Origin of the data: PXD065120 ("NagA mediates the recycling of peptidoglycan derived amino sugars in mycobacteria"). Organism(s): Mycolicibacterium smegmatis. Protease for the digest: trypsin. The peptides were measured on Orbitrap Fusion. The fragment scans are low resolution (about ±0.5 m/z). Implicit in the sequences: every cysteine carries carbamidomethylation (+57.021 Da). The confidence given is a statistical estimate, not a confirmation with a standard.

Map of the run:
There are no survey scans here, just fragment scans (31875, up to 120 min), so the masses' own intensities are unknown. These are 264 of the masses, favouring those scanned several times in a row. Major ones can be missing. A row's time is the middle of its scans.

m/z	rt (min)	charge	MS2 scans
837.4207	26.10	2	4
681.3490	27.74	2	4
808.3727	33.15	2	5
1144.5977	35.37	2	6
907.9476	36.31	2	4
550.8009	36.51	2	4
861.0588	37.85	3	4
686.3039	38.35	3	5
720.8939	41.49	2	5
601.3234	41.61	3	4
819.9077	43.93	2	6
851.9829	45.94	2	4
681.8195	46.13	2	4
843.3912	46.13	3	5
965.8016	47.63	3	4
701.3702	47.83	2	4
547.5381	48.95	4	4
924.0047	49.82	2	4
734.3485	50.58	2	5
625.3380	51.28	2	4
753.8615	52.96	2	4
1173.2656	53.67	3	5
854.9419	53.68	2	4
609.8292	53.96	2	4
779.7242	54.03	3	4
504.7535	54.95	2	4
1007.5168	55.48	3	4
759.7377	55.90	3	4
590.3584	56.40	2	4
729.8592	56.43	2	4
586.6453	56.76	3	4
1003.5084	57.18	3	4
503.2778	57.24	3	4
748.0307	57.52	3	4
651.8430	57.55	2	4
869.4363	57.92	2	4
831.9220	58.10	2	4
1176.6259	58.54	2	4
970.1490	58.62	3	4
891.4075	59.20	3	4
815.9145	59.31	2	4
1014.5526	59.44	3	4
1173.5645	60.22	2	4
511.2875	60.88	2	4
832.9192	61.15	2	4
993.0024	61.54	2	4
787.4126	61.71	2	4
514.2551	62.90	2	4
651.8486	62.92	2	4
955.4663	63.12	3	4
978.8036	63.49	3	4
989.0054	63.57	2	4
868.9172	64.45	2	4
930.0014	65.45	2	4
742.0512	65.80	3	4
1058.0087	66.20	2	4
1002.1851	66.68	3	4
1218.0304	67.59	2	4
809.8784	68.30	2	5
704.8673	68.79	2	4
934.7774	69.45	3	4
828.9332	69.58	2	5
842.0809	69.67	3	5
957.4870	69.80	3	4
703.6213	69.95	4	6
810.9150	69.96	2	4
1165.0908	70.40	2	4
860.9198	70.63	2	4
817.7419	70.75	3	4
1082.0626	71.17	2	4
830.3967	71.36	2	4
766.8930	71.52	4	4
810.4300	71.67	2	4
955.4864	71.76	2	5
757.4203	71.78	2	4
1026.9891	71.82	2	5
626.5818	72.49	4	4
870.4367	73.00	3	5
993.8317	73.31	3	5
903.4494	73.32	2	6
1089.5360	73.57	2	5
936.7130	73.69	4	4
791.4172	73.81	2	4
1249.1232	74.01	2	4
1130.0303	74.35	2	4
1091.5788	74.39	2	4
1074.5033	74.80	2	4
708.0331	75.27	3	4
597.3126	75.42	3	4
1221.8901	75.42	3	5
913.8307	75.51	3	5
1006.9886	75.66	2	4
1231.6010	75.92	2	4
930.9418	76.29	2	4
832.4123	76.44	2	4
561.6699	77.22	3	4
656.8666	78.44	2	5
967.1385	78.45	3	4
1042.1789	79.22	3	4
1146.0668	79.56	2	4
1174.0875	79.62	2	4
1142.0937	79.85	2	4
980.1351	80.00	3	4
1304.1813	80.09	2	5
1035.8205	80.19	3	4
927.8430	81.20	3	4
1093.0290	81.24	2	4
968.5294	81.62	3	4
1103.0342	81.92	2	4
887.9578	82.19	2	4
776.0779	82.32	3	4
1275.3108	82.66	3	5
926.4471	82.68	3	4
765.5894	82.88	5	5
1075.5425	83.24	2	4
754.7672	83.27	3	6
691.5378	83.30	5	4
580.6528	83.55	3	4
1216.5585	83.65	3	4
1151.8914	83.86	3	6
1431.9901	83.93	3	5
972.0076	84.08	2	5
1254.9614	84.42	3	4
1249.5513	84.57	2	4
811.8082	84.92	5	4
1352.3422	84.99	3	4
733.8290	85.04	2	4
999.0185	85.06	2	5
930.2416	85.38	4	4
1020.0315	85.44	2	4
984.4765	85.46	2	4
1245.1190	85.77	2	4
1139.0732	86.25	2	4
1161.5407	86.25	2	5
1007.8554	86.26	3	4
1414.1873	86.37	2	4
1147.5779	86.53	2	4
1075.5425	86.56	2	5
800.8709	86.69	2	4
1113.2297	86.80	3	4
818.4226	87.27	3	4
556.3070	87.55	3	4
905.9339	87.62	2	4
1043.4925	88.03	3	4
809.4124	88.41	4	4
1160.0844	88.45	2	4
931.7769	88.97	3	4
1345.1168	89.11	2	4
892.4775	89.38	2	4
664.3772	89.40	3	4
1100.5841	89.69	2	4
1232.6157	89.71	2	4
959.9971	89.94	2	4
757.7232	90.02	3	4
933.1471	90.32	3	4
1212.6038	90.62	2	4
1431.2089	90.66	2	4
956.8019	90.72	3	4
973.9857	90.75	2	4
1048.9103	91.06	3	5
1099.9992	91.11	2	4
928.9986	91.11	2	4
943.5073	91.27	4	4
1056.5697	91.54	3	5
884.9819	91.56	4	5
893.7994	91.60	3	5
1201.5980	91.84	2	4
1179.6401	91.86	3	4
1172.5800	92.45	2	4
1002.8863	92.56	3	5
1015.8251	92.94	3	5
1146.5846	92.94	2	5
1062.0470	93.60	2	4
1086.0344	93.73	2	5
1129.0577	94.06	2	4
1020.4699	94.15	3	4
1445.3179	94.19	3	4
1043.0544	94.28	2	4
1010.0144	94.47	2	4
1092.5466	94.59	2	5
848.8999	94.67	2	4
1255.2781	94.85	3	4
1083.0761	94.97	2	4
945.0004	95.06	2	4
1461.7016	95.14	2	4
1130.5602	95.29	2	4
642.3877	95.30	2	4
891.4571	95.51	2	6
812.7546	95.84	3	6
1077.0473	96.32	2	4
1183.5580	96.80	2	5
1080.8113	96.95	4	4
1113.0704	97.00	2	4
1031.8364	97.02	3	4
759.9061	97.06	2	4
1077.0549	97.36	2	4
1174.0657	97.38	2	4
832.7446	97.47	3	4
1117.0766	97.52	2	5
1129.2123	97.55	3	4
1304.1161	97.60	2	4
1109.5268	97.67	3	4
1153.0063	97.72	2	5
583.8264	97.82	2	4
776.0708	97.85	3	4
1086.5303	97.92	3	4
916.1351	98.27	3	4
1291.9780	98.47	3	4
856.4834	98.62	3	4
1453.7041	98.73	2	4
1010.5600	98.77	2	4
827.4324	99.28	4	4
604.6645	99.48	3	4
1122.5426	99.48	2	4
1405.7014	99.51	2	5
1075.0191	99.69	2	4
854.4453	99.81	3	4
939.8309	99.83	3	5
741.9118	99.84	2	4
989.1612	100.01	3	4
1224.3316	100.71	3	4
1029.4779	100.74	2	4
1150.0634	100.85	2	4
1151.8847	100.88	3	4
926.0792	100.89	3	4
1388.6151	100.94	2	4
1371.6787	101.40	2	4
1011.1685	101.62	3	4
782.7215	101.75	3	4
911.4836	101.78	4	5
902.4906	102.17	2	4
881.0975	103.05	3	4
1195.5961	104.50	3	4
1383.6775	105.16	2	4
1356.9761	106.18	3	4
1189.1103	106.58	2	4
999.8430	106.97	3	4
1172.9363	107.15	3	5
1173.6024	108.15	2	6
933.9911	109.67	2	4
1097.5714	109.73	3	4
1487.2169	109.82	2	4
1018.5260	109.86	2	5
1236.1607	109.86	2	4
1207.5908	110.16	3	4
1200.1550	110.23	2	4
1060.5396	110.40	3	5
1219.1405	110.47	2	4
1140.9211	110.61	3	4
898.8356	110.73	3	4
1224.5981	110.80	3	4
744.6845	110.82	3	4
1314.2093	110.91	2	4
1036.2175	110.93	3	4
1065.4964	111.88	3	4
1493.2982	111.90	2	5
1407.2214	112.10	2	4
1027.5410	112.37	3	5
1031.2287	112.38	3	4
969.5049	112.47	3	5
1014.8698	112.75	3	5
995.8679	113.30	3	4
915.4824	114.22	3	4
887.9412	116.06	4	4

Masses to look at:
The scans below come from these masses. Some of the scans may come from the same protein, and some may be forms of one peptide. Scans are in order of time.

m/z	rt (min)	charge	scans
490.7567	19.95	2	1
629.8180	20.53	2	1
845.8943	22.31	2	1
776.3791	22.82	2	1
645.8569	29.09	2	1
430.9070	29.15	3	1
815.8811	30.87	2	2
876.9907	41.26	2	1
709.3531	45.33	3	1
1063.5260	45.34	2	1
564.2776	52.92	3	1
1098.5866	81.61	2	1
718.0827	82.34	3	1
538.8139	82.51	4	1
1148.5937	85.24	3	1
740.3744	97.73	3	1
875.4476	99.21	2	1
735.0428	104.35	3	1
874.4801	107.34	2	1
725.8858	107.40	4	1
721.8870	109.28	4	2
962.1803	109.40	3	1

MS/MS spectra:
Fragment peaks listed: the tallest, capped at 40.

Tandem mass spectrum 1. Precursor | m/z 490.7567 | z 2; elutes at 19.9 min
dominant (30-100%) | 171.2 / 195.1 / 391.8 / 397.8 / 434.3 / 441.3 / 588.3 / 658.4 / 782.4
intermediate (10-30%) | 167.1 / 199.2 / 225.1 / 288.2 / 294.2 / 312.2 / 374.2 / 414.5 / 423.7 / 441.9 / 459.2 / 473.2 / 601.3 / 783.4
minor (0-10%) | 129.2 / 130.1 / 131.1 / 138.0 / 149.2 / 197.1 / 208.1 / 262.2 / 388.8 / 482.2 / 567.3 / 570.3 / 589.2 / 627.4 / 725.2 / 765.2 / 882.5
Best candidate: VVGHEFHR
Reliability: 99%
Protein: Hydrogenobyrinate a,c-diamide synthase (cobB, A0QVL6)
Identified fragments: 782.4: y6, 391.8: y6(2+), 171.2: a2, 588.3: y4, 441.3: y3-H2O or y7(2+), 459.2: y3, 783.4: y6+i, 199.2: b2, 312.2: y2, 294.2: y2-H2O, 589.2: y4+i, 570.3: y4-H2O, 197.1: b4(2+)

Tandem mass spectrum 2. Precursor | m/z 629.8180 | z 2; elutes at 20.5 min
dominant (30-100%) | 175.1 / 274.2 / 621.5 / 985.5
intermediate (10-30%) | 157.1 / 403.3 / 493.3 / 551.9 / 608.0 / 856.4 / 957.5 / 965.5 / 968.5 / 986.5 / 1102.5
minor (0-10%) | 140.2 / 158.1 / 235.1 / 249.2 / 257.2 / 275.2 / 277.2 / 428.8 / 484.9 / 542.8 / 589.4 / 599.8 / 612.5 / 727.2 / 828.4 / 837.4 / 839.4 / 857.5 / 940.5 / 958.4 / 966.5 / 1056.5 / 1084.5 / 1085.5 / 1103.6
Best candidate: RHQFTGEEVR
Reliability: 99%
Protein: 4-hydroxy-2-oxovalerate aldolase 2 (bphI-2, A0R4S6)
Identified fragments: 274.2: y2, 985.5: b8, 175.1: y1, 1102.5: y9, 986.5: b8+i, 157.1: y1-H2O, 551.9: y9(2+), 957.5: a8, 493.3: b8(2+), 856.4: b7, 968.5: b8-NH3, 965.5: y8, 403.3: y3, 428.8: b7(2+), 1084.5: b9, 1103.6: y9+i, 277.2: b2-NH3, 837.4: y7, 589.4: y5, 966.5: y8+i, 257.2: y2-NH3, 857.5: b7+i, 828.4: a7, 839.4: b7-NH3, 1056.5: a9

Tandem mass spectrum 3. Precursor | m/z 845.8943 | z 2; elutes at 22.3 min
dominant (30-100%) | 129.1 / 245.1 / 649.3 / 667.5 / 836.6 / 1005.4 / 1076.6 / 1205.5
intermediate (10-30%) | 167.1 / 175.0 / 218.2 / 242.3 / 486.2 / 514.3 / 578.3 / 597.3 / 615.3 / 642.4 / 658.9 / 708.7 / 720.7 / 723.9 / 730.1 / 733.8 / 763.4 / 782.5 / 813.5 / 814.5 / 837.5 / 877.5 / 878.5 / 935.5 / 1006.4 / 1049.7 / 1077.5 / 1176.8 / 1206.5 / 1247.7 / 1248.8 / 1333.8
Best candidate: EDIKEAQNNGGSICR
Reliability: 99%
Protein: 4-hydroxy-2-oxovalerate aldolase 2 (bphI-2, A0R4S6)
Identified fragments: 1205.5: y11, 667.5: y12(2+), 1005.4: y9, 836.6: prec-H2O(2+), 1076.6: y10, 649.3: y6, 245.1: b2, 763.4: y7, 723.9: y13(2+), 877.5: y8, 1206.5: y11+i, 615.3: b5, 1077.5: y10+i, 486.2: b4, 1333.8: y12, 1006.4: y9+i, 878.5: y8+i, 175.0: y1, 597.3: b5-H2O

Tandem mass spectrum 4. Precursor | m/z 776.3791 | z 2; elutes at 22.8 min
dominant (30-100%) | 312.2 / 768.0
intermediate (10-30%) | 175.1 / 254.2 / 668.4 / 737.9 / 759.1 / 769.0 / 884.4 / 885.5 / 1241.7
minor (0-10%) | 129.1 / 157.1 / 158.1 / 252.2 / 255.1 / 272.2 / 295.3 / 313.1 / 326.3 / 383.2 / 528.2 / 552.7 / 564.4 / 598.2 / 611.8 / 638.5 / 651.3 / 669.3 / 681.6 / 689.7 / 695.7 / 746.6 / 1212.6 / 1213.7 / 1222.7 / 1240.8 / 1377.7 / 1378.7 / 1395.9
Best candidate: RPEVADEINSEHR
Reliability: 99%
Protein: Glycerol-3-phosphate dehydrogenase [NAD(P)+] (gpsA, A0QUZ5)
Identified fragments: 312.2: y2, 175.1: y1, 668.4: b6, 884.4: y7, 885.5: y7+i, 254.2: b2, 157.1: y1-H2O, 1395.9: y12, 1240.8: b11, 129.1: a1, 669.3: b6+i, 651.3: b6-NH3, 383.2: b3, 1212.6: a11, 295.3: y2-NH3, 528.2: y4, 1222.7: b11-H2O

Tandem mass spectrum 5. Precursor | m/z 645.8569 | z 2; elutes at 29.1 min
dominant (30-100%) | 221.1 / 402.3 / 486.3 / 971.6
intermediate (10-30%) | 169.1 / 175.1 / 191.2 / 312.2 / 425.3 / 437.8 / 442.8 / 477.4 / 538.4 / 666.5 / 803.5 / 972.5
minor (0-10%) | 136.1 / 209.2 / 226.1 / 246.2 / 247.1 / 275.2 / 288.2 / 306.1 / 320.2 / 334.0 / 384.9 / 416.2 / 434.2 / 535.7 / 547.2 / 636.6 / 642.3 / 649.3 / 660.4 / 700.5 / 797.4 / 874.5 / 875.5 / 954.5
Best candidate: YGVPAHQLLHR
Reliability: 99%
Protein: 4-hydroxy-2-oxovalerate aldolase 2 (bphI-2, A0R4S6)
Identified fragments: 486.3: y8(2+), 402.3: y6(2+), 971.6: y8, 221.1: b2, 175.1: y1, 666.5: y5, 803.5: y6, 538.4: y4, 972.5: y8+i, 437.8: y7(2+), 312.2: y2, 425.3: y3, 874.5: y7, 649.3: y5-NH3, 320.2: b3, 875.5: y7+i, 334.0: y5(2+), 954.5: y8-NH3

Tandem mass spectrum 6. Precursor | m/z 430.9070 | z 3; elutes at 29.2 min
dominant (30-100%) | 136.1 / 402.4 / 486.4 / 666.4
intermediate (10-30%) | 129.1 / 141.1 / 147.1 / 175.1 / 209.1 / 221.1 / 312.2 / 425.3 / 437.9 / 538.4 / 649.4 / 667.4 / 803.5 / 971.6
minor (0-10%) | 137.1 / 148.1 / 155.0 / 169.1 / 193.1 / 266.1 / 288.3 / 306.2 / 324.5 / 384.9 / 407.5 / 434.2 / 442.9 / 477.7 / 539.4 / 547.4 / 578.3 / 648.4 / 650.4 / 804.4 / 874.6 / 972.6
The same neutral mass as scan 5, in a different charge state and at about the same time. The peaks in common include that scan's y4, y5, y6, y6(2+), y7, y7(2+), y8 and y8(2+).
Best candidate: YGVPAHQLLHR
Reliability: 99%
Protein: 4-hydroxy-2-oxovalerate aldolase 2 (bphI-2, A0R4S6)
Identified fragments: 136.1: Y immonium, 402.4: y6(2+), 666.4: y5, 486.4: y8(2+), 175.1: y1, 221.1: b2, 538.4: y4, 803.5: y6, 667.4: y5+i, 649.4: y5-NH3, 437.9: y7(2+), 425.3: y3, 312.2: y2, 971.6: y8, 539.4: y4+i, 874.6: y7, 193.1: a2, 650.4: y5-NH3+i, 804.4: y6+i, 972.6: y8+i

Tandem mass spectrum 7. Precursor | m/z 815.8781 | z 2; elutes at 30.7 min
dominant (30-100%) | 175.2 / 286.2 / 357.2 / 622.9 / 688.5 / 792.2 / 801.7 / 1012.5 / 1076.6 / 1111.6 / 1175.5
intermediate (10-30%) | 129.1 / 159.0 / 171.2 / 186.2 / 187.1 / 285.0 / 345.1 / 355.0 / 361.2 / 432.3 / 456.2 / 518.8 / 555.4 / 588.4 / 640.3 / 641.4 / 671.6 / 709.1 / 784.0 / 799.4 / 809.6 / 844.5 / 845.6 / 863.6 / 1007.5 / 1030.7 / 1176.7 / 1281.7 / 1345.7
Best candidate: DAVAVVDSSM[Oxidation]HAAGER
Reliability: 99%
Protein: Hydrogenobyrinate a,c-diamide synthase (cobB, A0QVL6)
Identified fragments: 357.2: b4, 286.2: b3, 1076.6: y10, 175.2: y1, 1175.5: y11, 187.1: b2, 456.2: b5, 844.5: b9, 640.3: y6, 361.2: y3, 159.0: a2, 1345.7: y13, 588.4: y11(2+), 432.3: y4, 1176.7: y11+i, 555.4: b6, 845.6: b9+i

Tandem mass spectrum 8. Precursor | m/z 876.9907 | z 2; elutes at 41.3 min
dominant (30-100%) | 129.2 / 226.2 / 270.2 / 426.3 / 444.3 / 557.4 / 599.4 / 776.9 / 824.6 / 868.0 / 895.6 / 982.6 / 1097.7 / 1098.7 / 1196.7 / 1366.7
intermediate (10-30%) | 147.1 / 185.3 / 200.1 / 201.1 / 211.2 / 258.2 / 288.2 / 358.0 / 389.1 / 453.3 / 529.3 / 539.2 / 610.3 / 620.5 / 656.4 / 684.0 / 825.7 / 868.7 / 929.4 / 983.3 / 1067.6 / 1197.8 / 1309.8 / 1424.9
Best candidate: EAKDLVDSAPKPLLEK
Reliability: 99%
Protein: Large ribosomal subunit protein bL12 (rplL, I7G5C1)
Identified fragments: 129.2: y1-H2O, 599.4: y5, 824.6: y7, 1097.7: y10, 426.3: b4-H2O, 1196.7: y11, 444.3: b4, 868.0: prec-H2O(2+), 776.9: y14(2+), 982.6: y9, 895.6: y8, 557.4: b5, 1098.7: y10+i, 1309.8: y12, 389.1: y3, 656.4: b6, 539.2: b5-H2O, 1197.8: y11+i, 147.1: y1, 529.3: a5, 1424.9: y13, 825.7: y7+i, 201.1: b2, 258.2: y2-H2O, 929.4: b9

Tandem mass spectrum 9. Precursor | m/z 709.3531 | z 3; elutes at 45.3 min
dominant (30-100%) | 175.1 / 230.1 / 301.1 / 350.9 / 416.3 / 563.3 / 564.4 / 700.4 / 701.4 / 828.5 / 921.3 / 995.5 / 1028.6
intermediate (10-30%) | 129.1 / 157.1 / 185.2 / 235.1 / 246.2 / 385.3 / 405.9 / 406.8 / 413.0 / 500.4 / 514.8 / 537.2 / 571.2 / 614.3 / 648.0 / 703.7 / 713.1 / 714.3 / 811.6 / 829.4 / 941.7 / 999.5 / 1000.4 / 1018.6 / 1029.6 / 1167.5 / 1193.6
Best candidate: IATHCTEADVSIQHFGLAR
Reliability: 99%
Protein: 4-hydroxy-2-oxovalerate aldolase 2 (bphI-2, A0R4S6)
Identified fragments: 700.4: y6, 563.3: y5, 828.5: y7, 416.3: y4, 350.9: y6(2+), 175.1: y1, 921.3: y16(2+), 1028.6: y9, 701.4: y6+i, 714.3: b13(2+), 999.5: b9, 185.2: b2, 514.8: y9(2+), 1167.5: b11-H2O, 500.4: b9(2+), 246.2: y2, 829.4: y7+i, 1029.6: y9+i, 614.3: y16(3+), 571.2: b15(3+), 157.1: a2 or y1-H2O, 703.7: prec-H2O(3+), 648.0: y17(3+)

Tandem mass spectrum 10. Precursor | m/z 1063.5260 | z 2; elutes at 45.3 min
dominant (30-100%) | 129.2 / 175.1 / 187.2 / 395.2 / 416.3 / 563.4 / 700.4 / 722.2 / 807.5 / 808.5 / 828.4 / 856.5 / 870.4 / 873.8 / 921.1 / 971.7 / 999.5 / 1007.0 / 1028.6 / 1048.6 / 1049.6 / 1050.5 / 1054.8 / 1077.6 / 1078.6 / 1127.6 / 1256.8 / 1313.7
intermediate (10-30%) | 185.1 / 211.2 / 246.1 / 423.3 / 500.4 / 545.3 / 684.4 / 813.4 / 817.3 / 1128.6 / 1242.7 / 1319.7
Same neutral mass as scan 9, at another charge and at about the same time. Recurring here: that scan's y1, y2, y4, y5, y6, y7, y9 and y16(2+).
Best candidate: IATHCTEADVSIQHFGLAR
Reliability: 99%
Protein: 4-hydroxy-2-oxovalerate aldolase 2 (bphI-2, A0R4S6)
Identified fragments: 1028.6: y9, 175.1: y1, 921.1: y16(2+), 700.4: y6, 999.5: b9, 971.7: y17(2+), 1127.6: y10, 395.2: a4, 722.2: y13(2+), 563.4: y5, 828.4: y7, 1054.8: prec-H2O(2+), 416.3: y4, 1313.7: y12, 1007.0: y18(2+), 545.3: y5-H2O, 684.4: b6, 813.4: b7, 185.1: b2, 1242.7: y11, 423.3: b4, 500.4: b9(2+), 1128.6: y10+i, 246.1: y2

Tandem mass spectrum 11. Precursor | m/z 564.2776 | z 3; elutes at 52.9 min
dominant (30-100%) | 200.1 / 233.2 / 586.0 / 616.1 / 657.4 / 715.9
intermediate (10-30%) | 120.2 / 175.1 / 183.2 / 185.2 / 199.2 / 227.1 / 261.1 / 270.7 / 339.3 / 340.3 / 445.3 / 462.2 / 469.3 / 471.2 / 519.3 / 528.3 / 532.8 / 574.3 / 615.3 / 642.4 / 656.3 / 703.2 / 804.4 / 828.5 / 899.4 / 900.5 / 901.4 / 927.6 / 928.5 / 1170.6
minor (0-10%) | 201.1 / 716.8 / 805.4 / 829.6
Best candidate: FLFIDGGHTEEAAQR
Reliability: 99%
Protein: Secreted protein (MSMEI_6309, I7FN49)
Identified fragments: 233.2: a2, 586.0: y11(2+), 715.9: y13(2+), 261.1: b2, 804.4: y7, 528.3: y10(2+), 574.3: y5, 642.4: y12(2+), 471.2: y8(2+), 1170.6: y11, 175.1: y1, 462.2: y8-H2O(2+), 519.3: y10-H2O(2+), 445.3: y4, 805.4: y7+i

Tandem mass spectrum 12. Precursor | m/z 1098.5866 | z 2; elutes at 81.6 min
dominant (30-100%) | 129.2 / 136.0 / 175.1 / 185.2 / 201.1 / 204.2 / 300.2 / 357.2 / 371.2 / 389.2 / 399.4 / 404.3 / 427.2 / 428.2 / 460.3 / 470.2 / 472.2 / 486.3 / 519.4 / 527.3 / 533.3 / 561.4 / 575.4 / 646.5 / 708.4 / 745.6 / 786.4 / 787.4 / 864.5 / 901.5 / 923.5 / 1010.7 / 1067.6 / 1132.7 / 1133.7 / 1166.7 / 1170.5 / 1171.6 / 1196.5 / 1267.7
Best candidate: LAVDAGFAALTVGSHPVADSIGK
Reliability: 99%
Protein: Transferase (MSMEG_0422, A0QPJ7)
Identified fragments: 786.4: y8, 185.2: b2, 1067.6: y11, 1267.7: y13, 129.2: y1-H2O, 901.5: a10, 923.5: y9, 1166.7: y12, 404.3: y4, 470.2: b5, 1010.7: y10, 787.4: y8+i, 519.4: y5, 399.4: b4, 527.3: b6, 204.2: y2

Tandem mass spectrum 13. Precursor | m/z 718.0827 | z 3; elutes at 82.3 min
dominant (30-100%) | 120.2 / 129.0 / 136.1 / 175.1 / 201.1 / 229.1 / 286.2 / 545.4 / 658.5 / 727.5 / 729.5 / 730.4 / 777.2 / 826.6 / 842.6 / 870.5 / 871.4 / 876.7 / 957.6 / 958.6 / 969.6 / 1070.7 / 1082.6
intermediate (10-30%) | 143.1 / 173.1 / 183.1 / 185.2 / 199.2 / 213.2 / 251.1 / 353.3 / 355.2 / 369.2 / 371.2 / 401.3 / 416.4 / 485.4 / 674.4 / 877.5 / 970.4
Best candidate: KLIGGQEDQLIDIALEIKR
Reliability: 99%
Protein: 4-hydroxy-2-oxovalerate aldolase 2 (bphI-2, A0R4S6)
Identified fragments: 957.6: y8, 729.5: y6, 842.6: y7, 958.6: y8+i, 658.5: y5, 545.4: y4, 969.6: b9, 1082.6: b10, 175.1: y1, 1070.7: y9, 730.4: y6+i, 355.2: b3, 485.4: b9(2+), 416.4: y3, 970.4: b9+i

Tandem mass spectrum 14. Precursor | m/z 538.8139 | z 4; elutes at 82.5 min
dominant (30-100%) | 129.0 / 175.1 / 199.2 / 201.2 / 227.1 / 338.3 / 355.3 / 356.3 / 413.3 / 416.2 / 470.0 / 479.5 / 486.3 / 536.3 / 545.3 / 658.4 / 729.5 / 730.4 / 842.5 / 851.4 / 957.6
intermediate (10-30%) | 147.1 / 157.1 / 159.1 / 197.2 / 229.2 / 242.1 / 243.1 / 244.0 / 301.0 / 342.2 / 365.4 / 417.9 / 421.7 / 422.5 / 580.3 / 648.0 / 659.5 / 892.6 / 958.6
Same neutral mass as scan 13, at another charge and at about the same time. Shared peaks include that scan's b3, y1, y3, y4, y5, y6, y7 and y8.
Best candidate: KLIGGQEDQLIDIALEIKR
Reliability: 99%
Protein: 4-hydroxy-2-oxovalerate aldolase 2 (bphI-2, A0R4S6)
Identified fragments: 729.5: y6, 479.5: y8(2+), 957.6: y8, 355.3: b3, 545.3: y4, 536.3: y9(2+), 658.4: y5, 842.5: y7, 730.4: y6+i, 416.2: y3, 175.1: y1, 958.6: y8+i, 157.1: y1-H2O, 242.1: b2, 365.4: y6(2+), 580.3: b6-NH3, 421.7: b8(2+) or y7(2+)

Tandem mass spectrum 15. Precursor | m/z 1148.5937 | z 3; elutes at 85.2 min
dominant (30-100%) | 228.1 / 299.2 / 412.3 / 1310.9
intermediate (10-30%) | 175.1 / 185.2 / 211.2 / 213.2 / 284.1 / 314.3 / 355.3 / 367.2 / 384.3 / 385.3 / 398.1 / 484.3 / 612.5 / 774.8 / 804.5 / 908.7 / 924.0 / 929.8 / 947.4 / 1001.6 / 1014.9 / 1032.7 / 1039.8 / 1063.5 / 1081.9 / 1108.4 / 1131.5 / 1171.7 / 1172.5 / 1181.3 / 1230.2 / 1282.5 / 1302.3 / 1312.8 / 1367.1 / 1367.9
Best candidate: VQALVAELGSDAQVGFHGHENLGLGVANSVEAVR
Reliability: 90%
Protein: 4-hydroxy-2-oxovalerate aldolase 2 (bphI-2, A0R4S6)
Identified fragments: 299.2: b3, 228.1: b2, 1310.9: y26(2+), 412.3: b4, 1181.3: y23(2+), 175.1: y1, 1171.7: y12, 1282.5: b13 or y25(2+), 211.2: b2-NH3, 1081.9: y21(2+), 1367.1: y27(2+), 929.8: y18(2+), 1001.6: y10

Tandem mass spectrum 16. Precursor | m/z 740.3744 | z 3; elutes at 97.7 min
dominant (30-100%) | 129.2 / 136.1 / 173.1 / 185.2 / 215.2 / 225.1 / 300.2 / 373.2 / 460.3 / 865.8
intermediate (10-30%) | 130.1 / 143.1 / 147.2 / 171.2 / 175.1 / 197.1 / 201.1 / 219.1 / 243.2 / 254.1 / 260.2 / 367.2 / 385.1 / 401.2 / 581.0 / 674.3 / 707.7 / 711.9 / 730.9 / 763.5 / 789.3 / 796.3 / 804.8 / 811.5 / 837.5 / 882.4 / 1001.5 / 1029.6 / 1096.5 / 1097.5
Best candidate: ELGLETVGFLMM[Oxidation]AHTISPEK
Reliability: 85%
Could also be: ELGLETVGFLM[Oxidation]MAHTISPEK [10%]
Protein: 4-hydroxy-2-oxovalerate aldolase 2 (bphI-2, A0R4S6)
Identified fragments for the leading candidate: 215.2: a2, 225.1: b2-H2O, 373.2: y3, 460.3: y4, 300.2: b3, 129.2: y1-H2O, 147.2: y1, 674.3: y6, 789.3: y14(2+), 882.4: y8, 243.2: b2, 581.0: y10(2+), 811.5: y7, 1029.6: y9

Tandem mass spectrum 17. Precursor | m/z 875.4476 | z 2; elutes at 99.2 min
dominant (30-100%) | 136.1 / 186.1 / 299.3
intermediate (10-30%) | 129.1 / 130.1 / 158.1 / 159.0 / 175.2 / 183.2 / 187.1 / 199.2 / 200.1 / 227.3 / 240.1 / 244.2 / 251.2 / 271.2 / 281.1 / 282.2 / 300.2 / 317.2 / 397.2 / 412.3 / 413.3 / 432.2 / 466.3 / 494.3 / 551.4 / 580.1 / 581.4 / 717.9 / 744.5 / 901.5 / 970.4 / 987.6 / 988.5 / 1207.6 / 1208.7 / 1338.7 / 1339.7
Best candidate: NALIMGYSGVYSSFLK
Reliability: 99%
Protein: 4-hydroxy-2-oxovalerate aldolase 2 (bphI-2, A0R4S6)
Identified fragments: 299.3: b3, 186.1: b2, 136.1: Y immonium, 158.1: a2, 1207.6: y11, 1338.7: y12, 1208.7: y11+i, 1339.7: y12+i, 987.6: y9, 744.5: y6, 581.4: y5, 282.2: b3-NH3, 494.3: y4 or y9(2+), 412.3: b4, 271.2: a3, 129.1: y1-H2O, 281.1: b3-H2O

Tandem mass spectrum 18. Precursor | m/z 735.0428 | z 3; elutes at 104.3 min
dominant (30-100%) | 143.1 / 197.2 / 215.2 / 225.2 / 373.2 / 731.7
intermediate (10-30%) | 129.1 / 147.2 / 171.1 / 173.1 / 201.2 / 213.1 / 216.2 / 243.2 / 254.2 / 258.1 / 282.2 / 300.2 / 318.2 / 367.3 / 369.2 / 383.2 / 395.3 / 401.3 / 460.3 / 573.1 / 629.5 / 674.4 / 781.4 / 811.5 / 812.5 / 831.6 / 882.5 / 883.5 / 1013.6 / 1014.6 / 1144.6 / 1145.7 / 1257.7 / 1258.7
Against scan 16, the neutral mass is about 15.99 Da lighter. The peaks in common include scan 16's b2, b3, y1, y3, y4, y6, y7 and y8. Shifted by that mass, divided by the ion's charge: scan 16's y9 to 1013.6, y10(2+) to 573.1.
Best candidate: ELGLETVGFLMMAHTISPEK
Reliability: 99%
Protein: 4-hydroxy-2-oxovalerate aldolase 2 (bphI-2, A0R4S6)
Identified fragments: 215.2: a2, 225.2: b2-H2O, 373.2: y3, 731.7: y13(2+), 300.2: b3, 460.3: y4, 573.1: y10(2+), 1144.6: y10, 1013.6: y9, 882.5: y8, 243.2: b2, 1145.7: y10+i, 811.5: y7, 629.5: y11(2+), 147.2: y1, 1014.6: y9+i, 1257.7: y11, 674.4: y6, 1258.7: y11+i, 395.3: b4-H2O, 258.1: y2-H2O, 781.4: y14(2+) or b8-H2O, 129.1: y1-H2O, 831.6: y15(2+), 282.2: b3-H2O, 883.5: y8+i

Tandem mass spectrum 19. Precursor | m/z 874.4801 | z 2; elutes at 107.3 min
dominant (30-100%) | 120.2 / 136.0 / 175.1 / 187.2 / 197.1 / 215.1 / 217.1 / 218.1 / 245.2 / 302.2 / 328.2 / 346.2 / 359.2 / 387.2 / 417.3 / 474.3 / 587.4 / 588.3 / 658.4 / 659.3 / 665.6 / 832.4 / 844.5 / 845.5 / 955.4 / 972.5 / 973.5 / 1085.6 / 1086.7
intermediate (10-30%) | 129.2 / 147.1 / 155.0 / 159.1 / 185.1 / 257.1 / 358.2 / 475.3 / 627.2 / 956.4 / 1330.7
Best candidate: ITFGPFLQWALGAQAK
Reliability: 99%
Protein: Transferase (MSMEG_0422, A0QPJ7)
Identified fragments: 474.3: y5, 844.5: y8, 587.4: y6, 658.4: y7, 845.5: y8+i, 972.5: y9, 187.2: a2, 215.1: b2, 197.1: b2-H2O, 1085.6: y10, 120.2: F immonium, 665.6: y12(2+), 346.2: y3, 973.5: y9+i, 417.3: y4, 659.3: y7+i, 328.2: y3-H2O, 588.3: y6+i, 147.1: y1, 159.1: W immonium, 129.2: y1-H2O, 475.3: y5+i

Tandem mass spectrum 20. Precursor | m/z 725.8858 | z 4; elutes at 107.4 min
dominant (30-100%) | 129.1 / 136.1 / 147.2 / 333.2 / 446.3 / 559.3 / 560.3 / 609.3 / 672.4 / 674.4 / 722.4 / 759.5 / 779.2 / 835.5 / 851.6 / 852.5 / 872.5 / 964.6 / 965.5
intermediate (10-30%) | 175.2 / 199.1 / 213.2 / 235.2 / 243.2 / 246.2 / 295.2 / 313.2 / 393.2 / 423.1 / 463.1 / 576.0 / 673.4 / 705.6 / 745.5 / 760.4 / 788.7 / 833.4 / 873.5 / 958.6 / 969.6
Best candidate: AKLSTEELLDAFKEM[Oxidation]TLLELSEFVK
Reliability: 99%
Protein: Large ribosomal subunit protein bL12 (rplL, I7G5C1)
Identified fragments: 129.1: y1-H2O, 964.6: y8, 851.6: y7, 609.3: y5, 872.5: b8, 722.4: y6, 965.5: y8+i, 759.5: b7, 147.2: y1, 852.5: y7+i, 393.2: y3, 313.2: b3, 873.5: b8+i, 788.7: b14(2+), 246.2: y2, 295.2: b3-H2O, 958.6: y16(2+), 833.4: y7-H2O, 760.4: b7+i

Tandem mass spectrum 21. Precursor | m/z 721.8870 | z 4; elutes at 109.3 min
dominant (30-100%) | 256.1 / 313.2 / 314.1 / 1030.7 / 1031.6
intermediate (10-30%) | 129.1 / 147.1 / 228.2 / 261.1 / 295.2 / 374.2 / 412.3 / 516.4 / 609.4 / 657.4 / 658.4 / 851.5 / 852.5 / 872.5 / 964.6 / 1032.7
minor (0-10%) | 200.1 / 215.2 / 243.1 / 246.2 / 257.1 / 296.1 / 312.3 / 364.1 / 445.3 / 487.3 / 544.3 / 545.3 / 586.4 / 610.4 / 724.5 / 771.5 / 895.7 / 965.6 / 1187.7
Relative to scan 20, the neutral mass is about 16.00 Da lighter. Recurring here: that scan's b3, b8, y1, y2, y5, y7 and y8.
Best candidate: AKLSTEELLDAFKEMTLLELSEFVK
Reliability: 90%
Protein: Large ribosomal subunit protein bL12 (rplL, I7G5C1)
Identified fragments: 313.2: b3, 609.4: y5, 851.5: y7, 129.1: y1-H2O, 295.2: b3-H2O, 147.1: y1, 872.5: b8, 964.6: y8, 852.5: y7+i, 228.2: y2-H2O, 610.4: y5+i, 200.1: b2, 586.4: b11(2+), 965.6: y8+i, 246.2: y2

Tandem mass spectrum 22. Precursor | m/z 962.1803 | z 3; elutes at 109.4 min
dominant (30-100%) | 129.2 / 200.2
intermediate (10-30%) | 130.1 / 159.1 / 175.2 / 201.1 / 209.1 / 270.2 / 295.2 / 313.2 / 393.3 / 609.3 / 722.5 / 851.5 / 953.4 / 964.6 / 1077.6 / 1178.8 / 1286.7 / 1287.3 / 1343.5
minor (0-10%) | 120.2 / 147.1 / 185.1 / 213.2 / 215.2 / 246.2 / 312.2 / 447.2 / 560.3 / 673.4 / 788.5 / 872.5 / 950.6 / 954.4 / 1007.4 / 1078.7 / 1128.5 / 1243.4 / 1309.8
Same neutral mass as scan 21, in a different charge state and at about the same time. Recurring here: that scan's b2, b3, b8, y1, y2, y5, y7 and y8.
Best candidate: AKLSTEELLDAFKEMTLLELSEFVK
Reliability: 99%
Protein: Large ribosomal subunit protein bL12 (rplL, I7G5C1)
Identified fragments: 129.2: y1-H2O, 200.2: b2, 313.2: b3, 851.5: y7, 964.6: y8, 609.3: y5, 1178.8: y10, 1343.5: y23(2+), 722.5: y6, 295.2: b3-H2O, 393.3: y3, 1286.7: y22(2+), 1077.6: y9, 147.1: y1, 950.6: y16(2+), 1243.4: y21(2+), 246.2: y2, 872.5: b8, 1128.5: y19(2+), 1309.8: y11, 1007.4: y17(2+), 120.2: F immonium, 788.5: b14(2+)

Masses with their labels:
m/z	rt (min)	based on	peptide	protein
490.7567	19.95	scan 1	VVGHEFHR	cobB
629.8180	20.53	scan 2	RHQFTGEEVR	bphI-2
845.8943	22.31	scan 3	EDIKEAQNNGGSICR	bphI-2
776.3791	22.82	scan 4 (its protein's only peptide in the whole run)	RPEVADEINSEHR	gpsA (rests on one peptide)
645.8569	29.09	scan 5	YGVPAHQLLHR	bphI-2
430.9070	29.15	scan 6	YGVPAHQLLHR	bphI-2
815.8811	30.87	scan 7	DAVAVVDSSM[Oxidation]HAAGER	cobB
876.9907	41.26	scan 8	EAKDLVDSAPKPLLEK	rplL
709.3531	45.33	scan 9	IATHCTEADVSIQHFGLAR	bphI-2
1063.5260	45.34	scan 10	IATHCTEADVSIQHFGLAR	bphI-2
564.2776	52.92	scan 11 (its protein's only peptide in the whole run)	FLFIDGGHTEEAAQR	Secreted protein (I7FN49) (rests on one peptide)
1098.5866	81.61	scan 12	LAVDAGFAALTVGSHPVADSIGK	Transferase (A0QPJ7)
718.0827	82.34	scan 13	KLIGGQEDQLIDIALEIKR	bphI-2
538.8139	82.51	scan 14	KLIGGQEDQLIDIALEIKR	bphI-2
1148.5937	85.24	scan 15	VQALVAELGSDAQVGFHGHENLGLGVANSVEAVR	bphI-2
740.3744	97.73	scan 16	ELGLETVGFLMM[Oxidation]AHTISPEK (site uncertain)	bphI-2
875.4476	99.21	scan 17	NALIMGYSGVYSSFLK	bphI-2
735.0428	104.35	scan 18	ELGLETVGFLMMAHTISPEK	bphI-2
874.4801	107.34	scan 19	ITFGPFLQWALGAQAK	Transferase (A0QPJ7)
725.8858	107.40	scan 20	AKLSTEELLDAFKEM[Oxidation]TLLELSEFVK	rplL
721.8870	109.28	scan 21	AKLSTEELLDAFKEMTLLELSEFVK	rplL
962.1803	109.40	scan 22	AKLSTEELLDAFKEMTLLELSEFVK	rplL

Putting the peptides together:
- Scans 1 and 7: 2 peptides of Hydrogenobyrinate a,c-diamide synthase (cobB, A0QVL6). These scans cover residues 376-399 of its 458 residues.
- Scans 2, 3, 5, 6, 9, 10, 13, 14, 15, 16, 17 and 18: 8 peptides of 4-hydroxy-2-oxovalerate aldolase 2 (bphI-2, A0R4S6). These scans cover residues 27-36, 100-153, 187-220, 284-299, 308-318 and 323-341 of its 349 residues.
- Scans 8, 20, 21 and 22: 2 peptides of Large ribosomal subunit protein bL12 (rplL, I7G5C1). These scans cover residues 2-26 and 92-107 of its 130 residues.
- Scans 12 and 19: 2 peptides of Transferase (MSMEG_0422, A0QPJ7). These scans cover residues 39-61 and 233-248 of its 255 residues.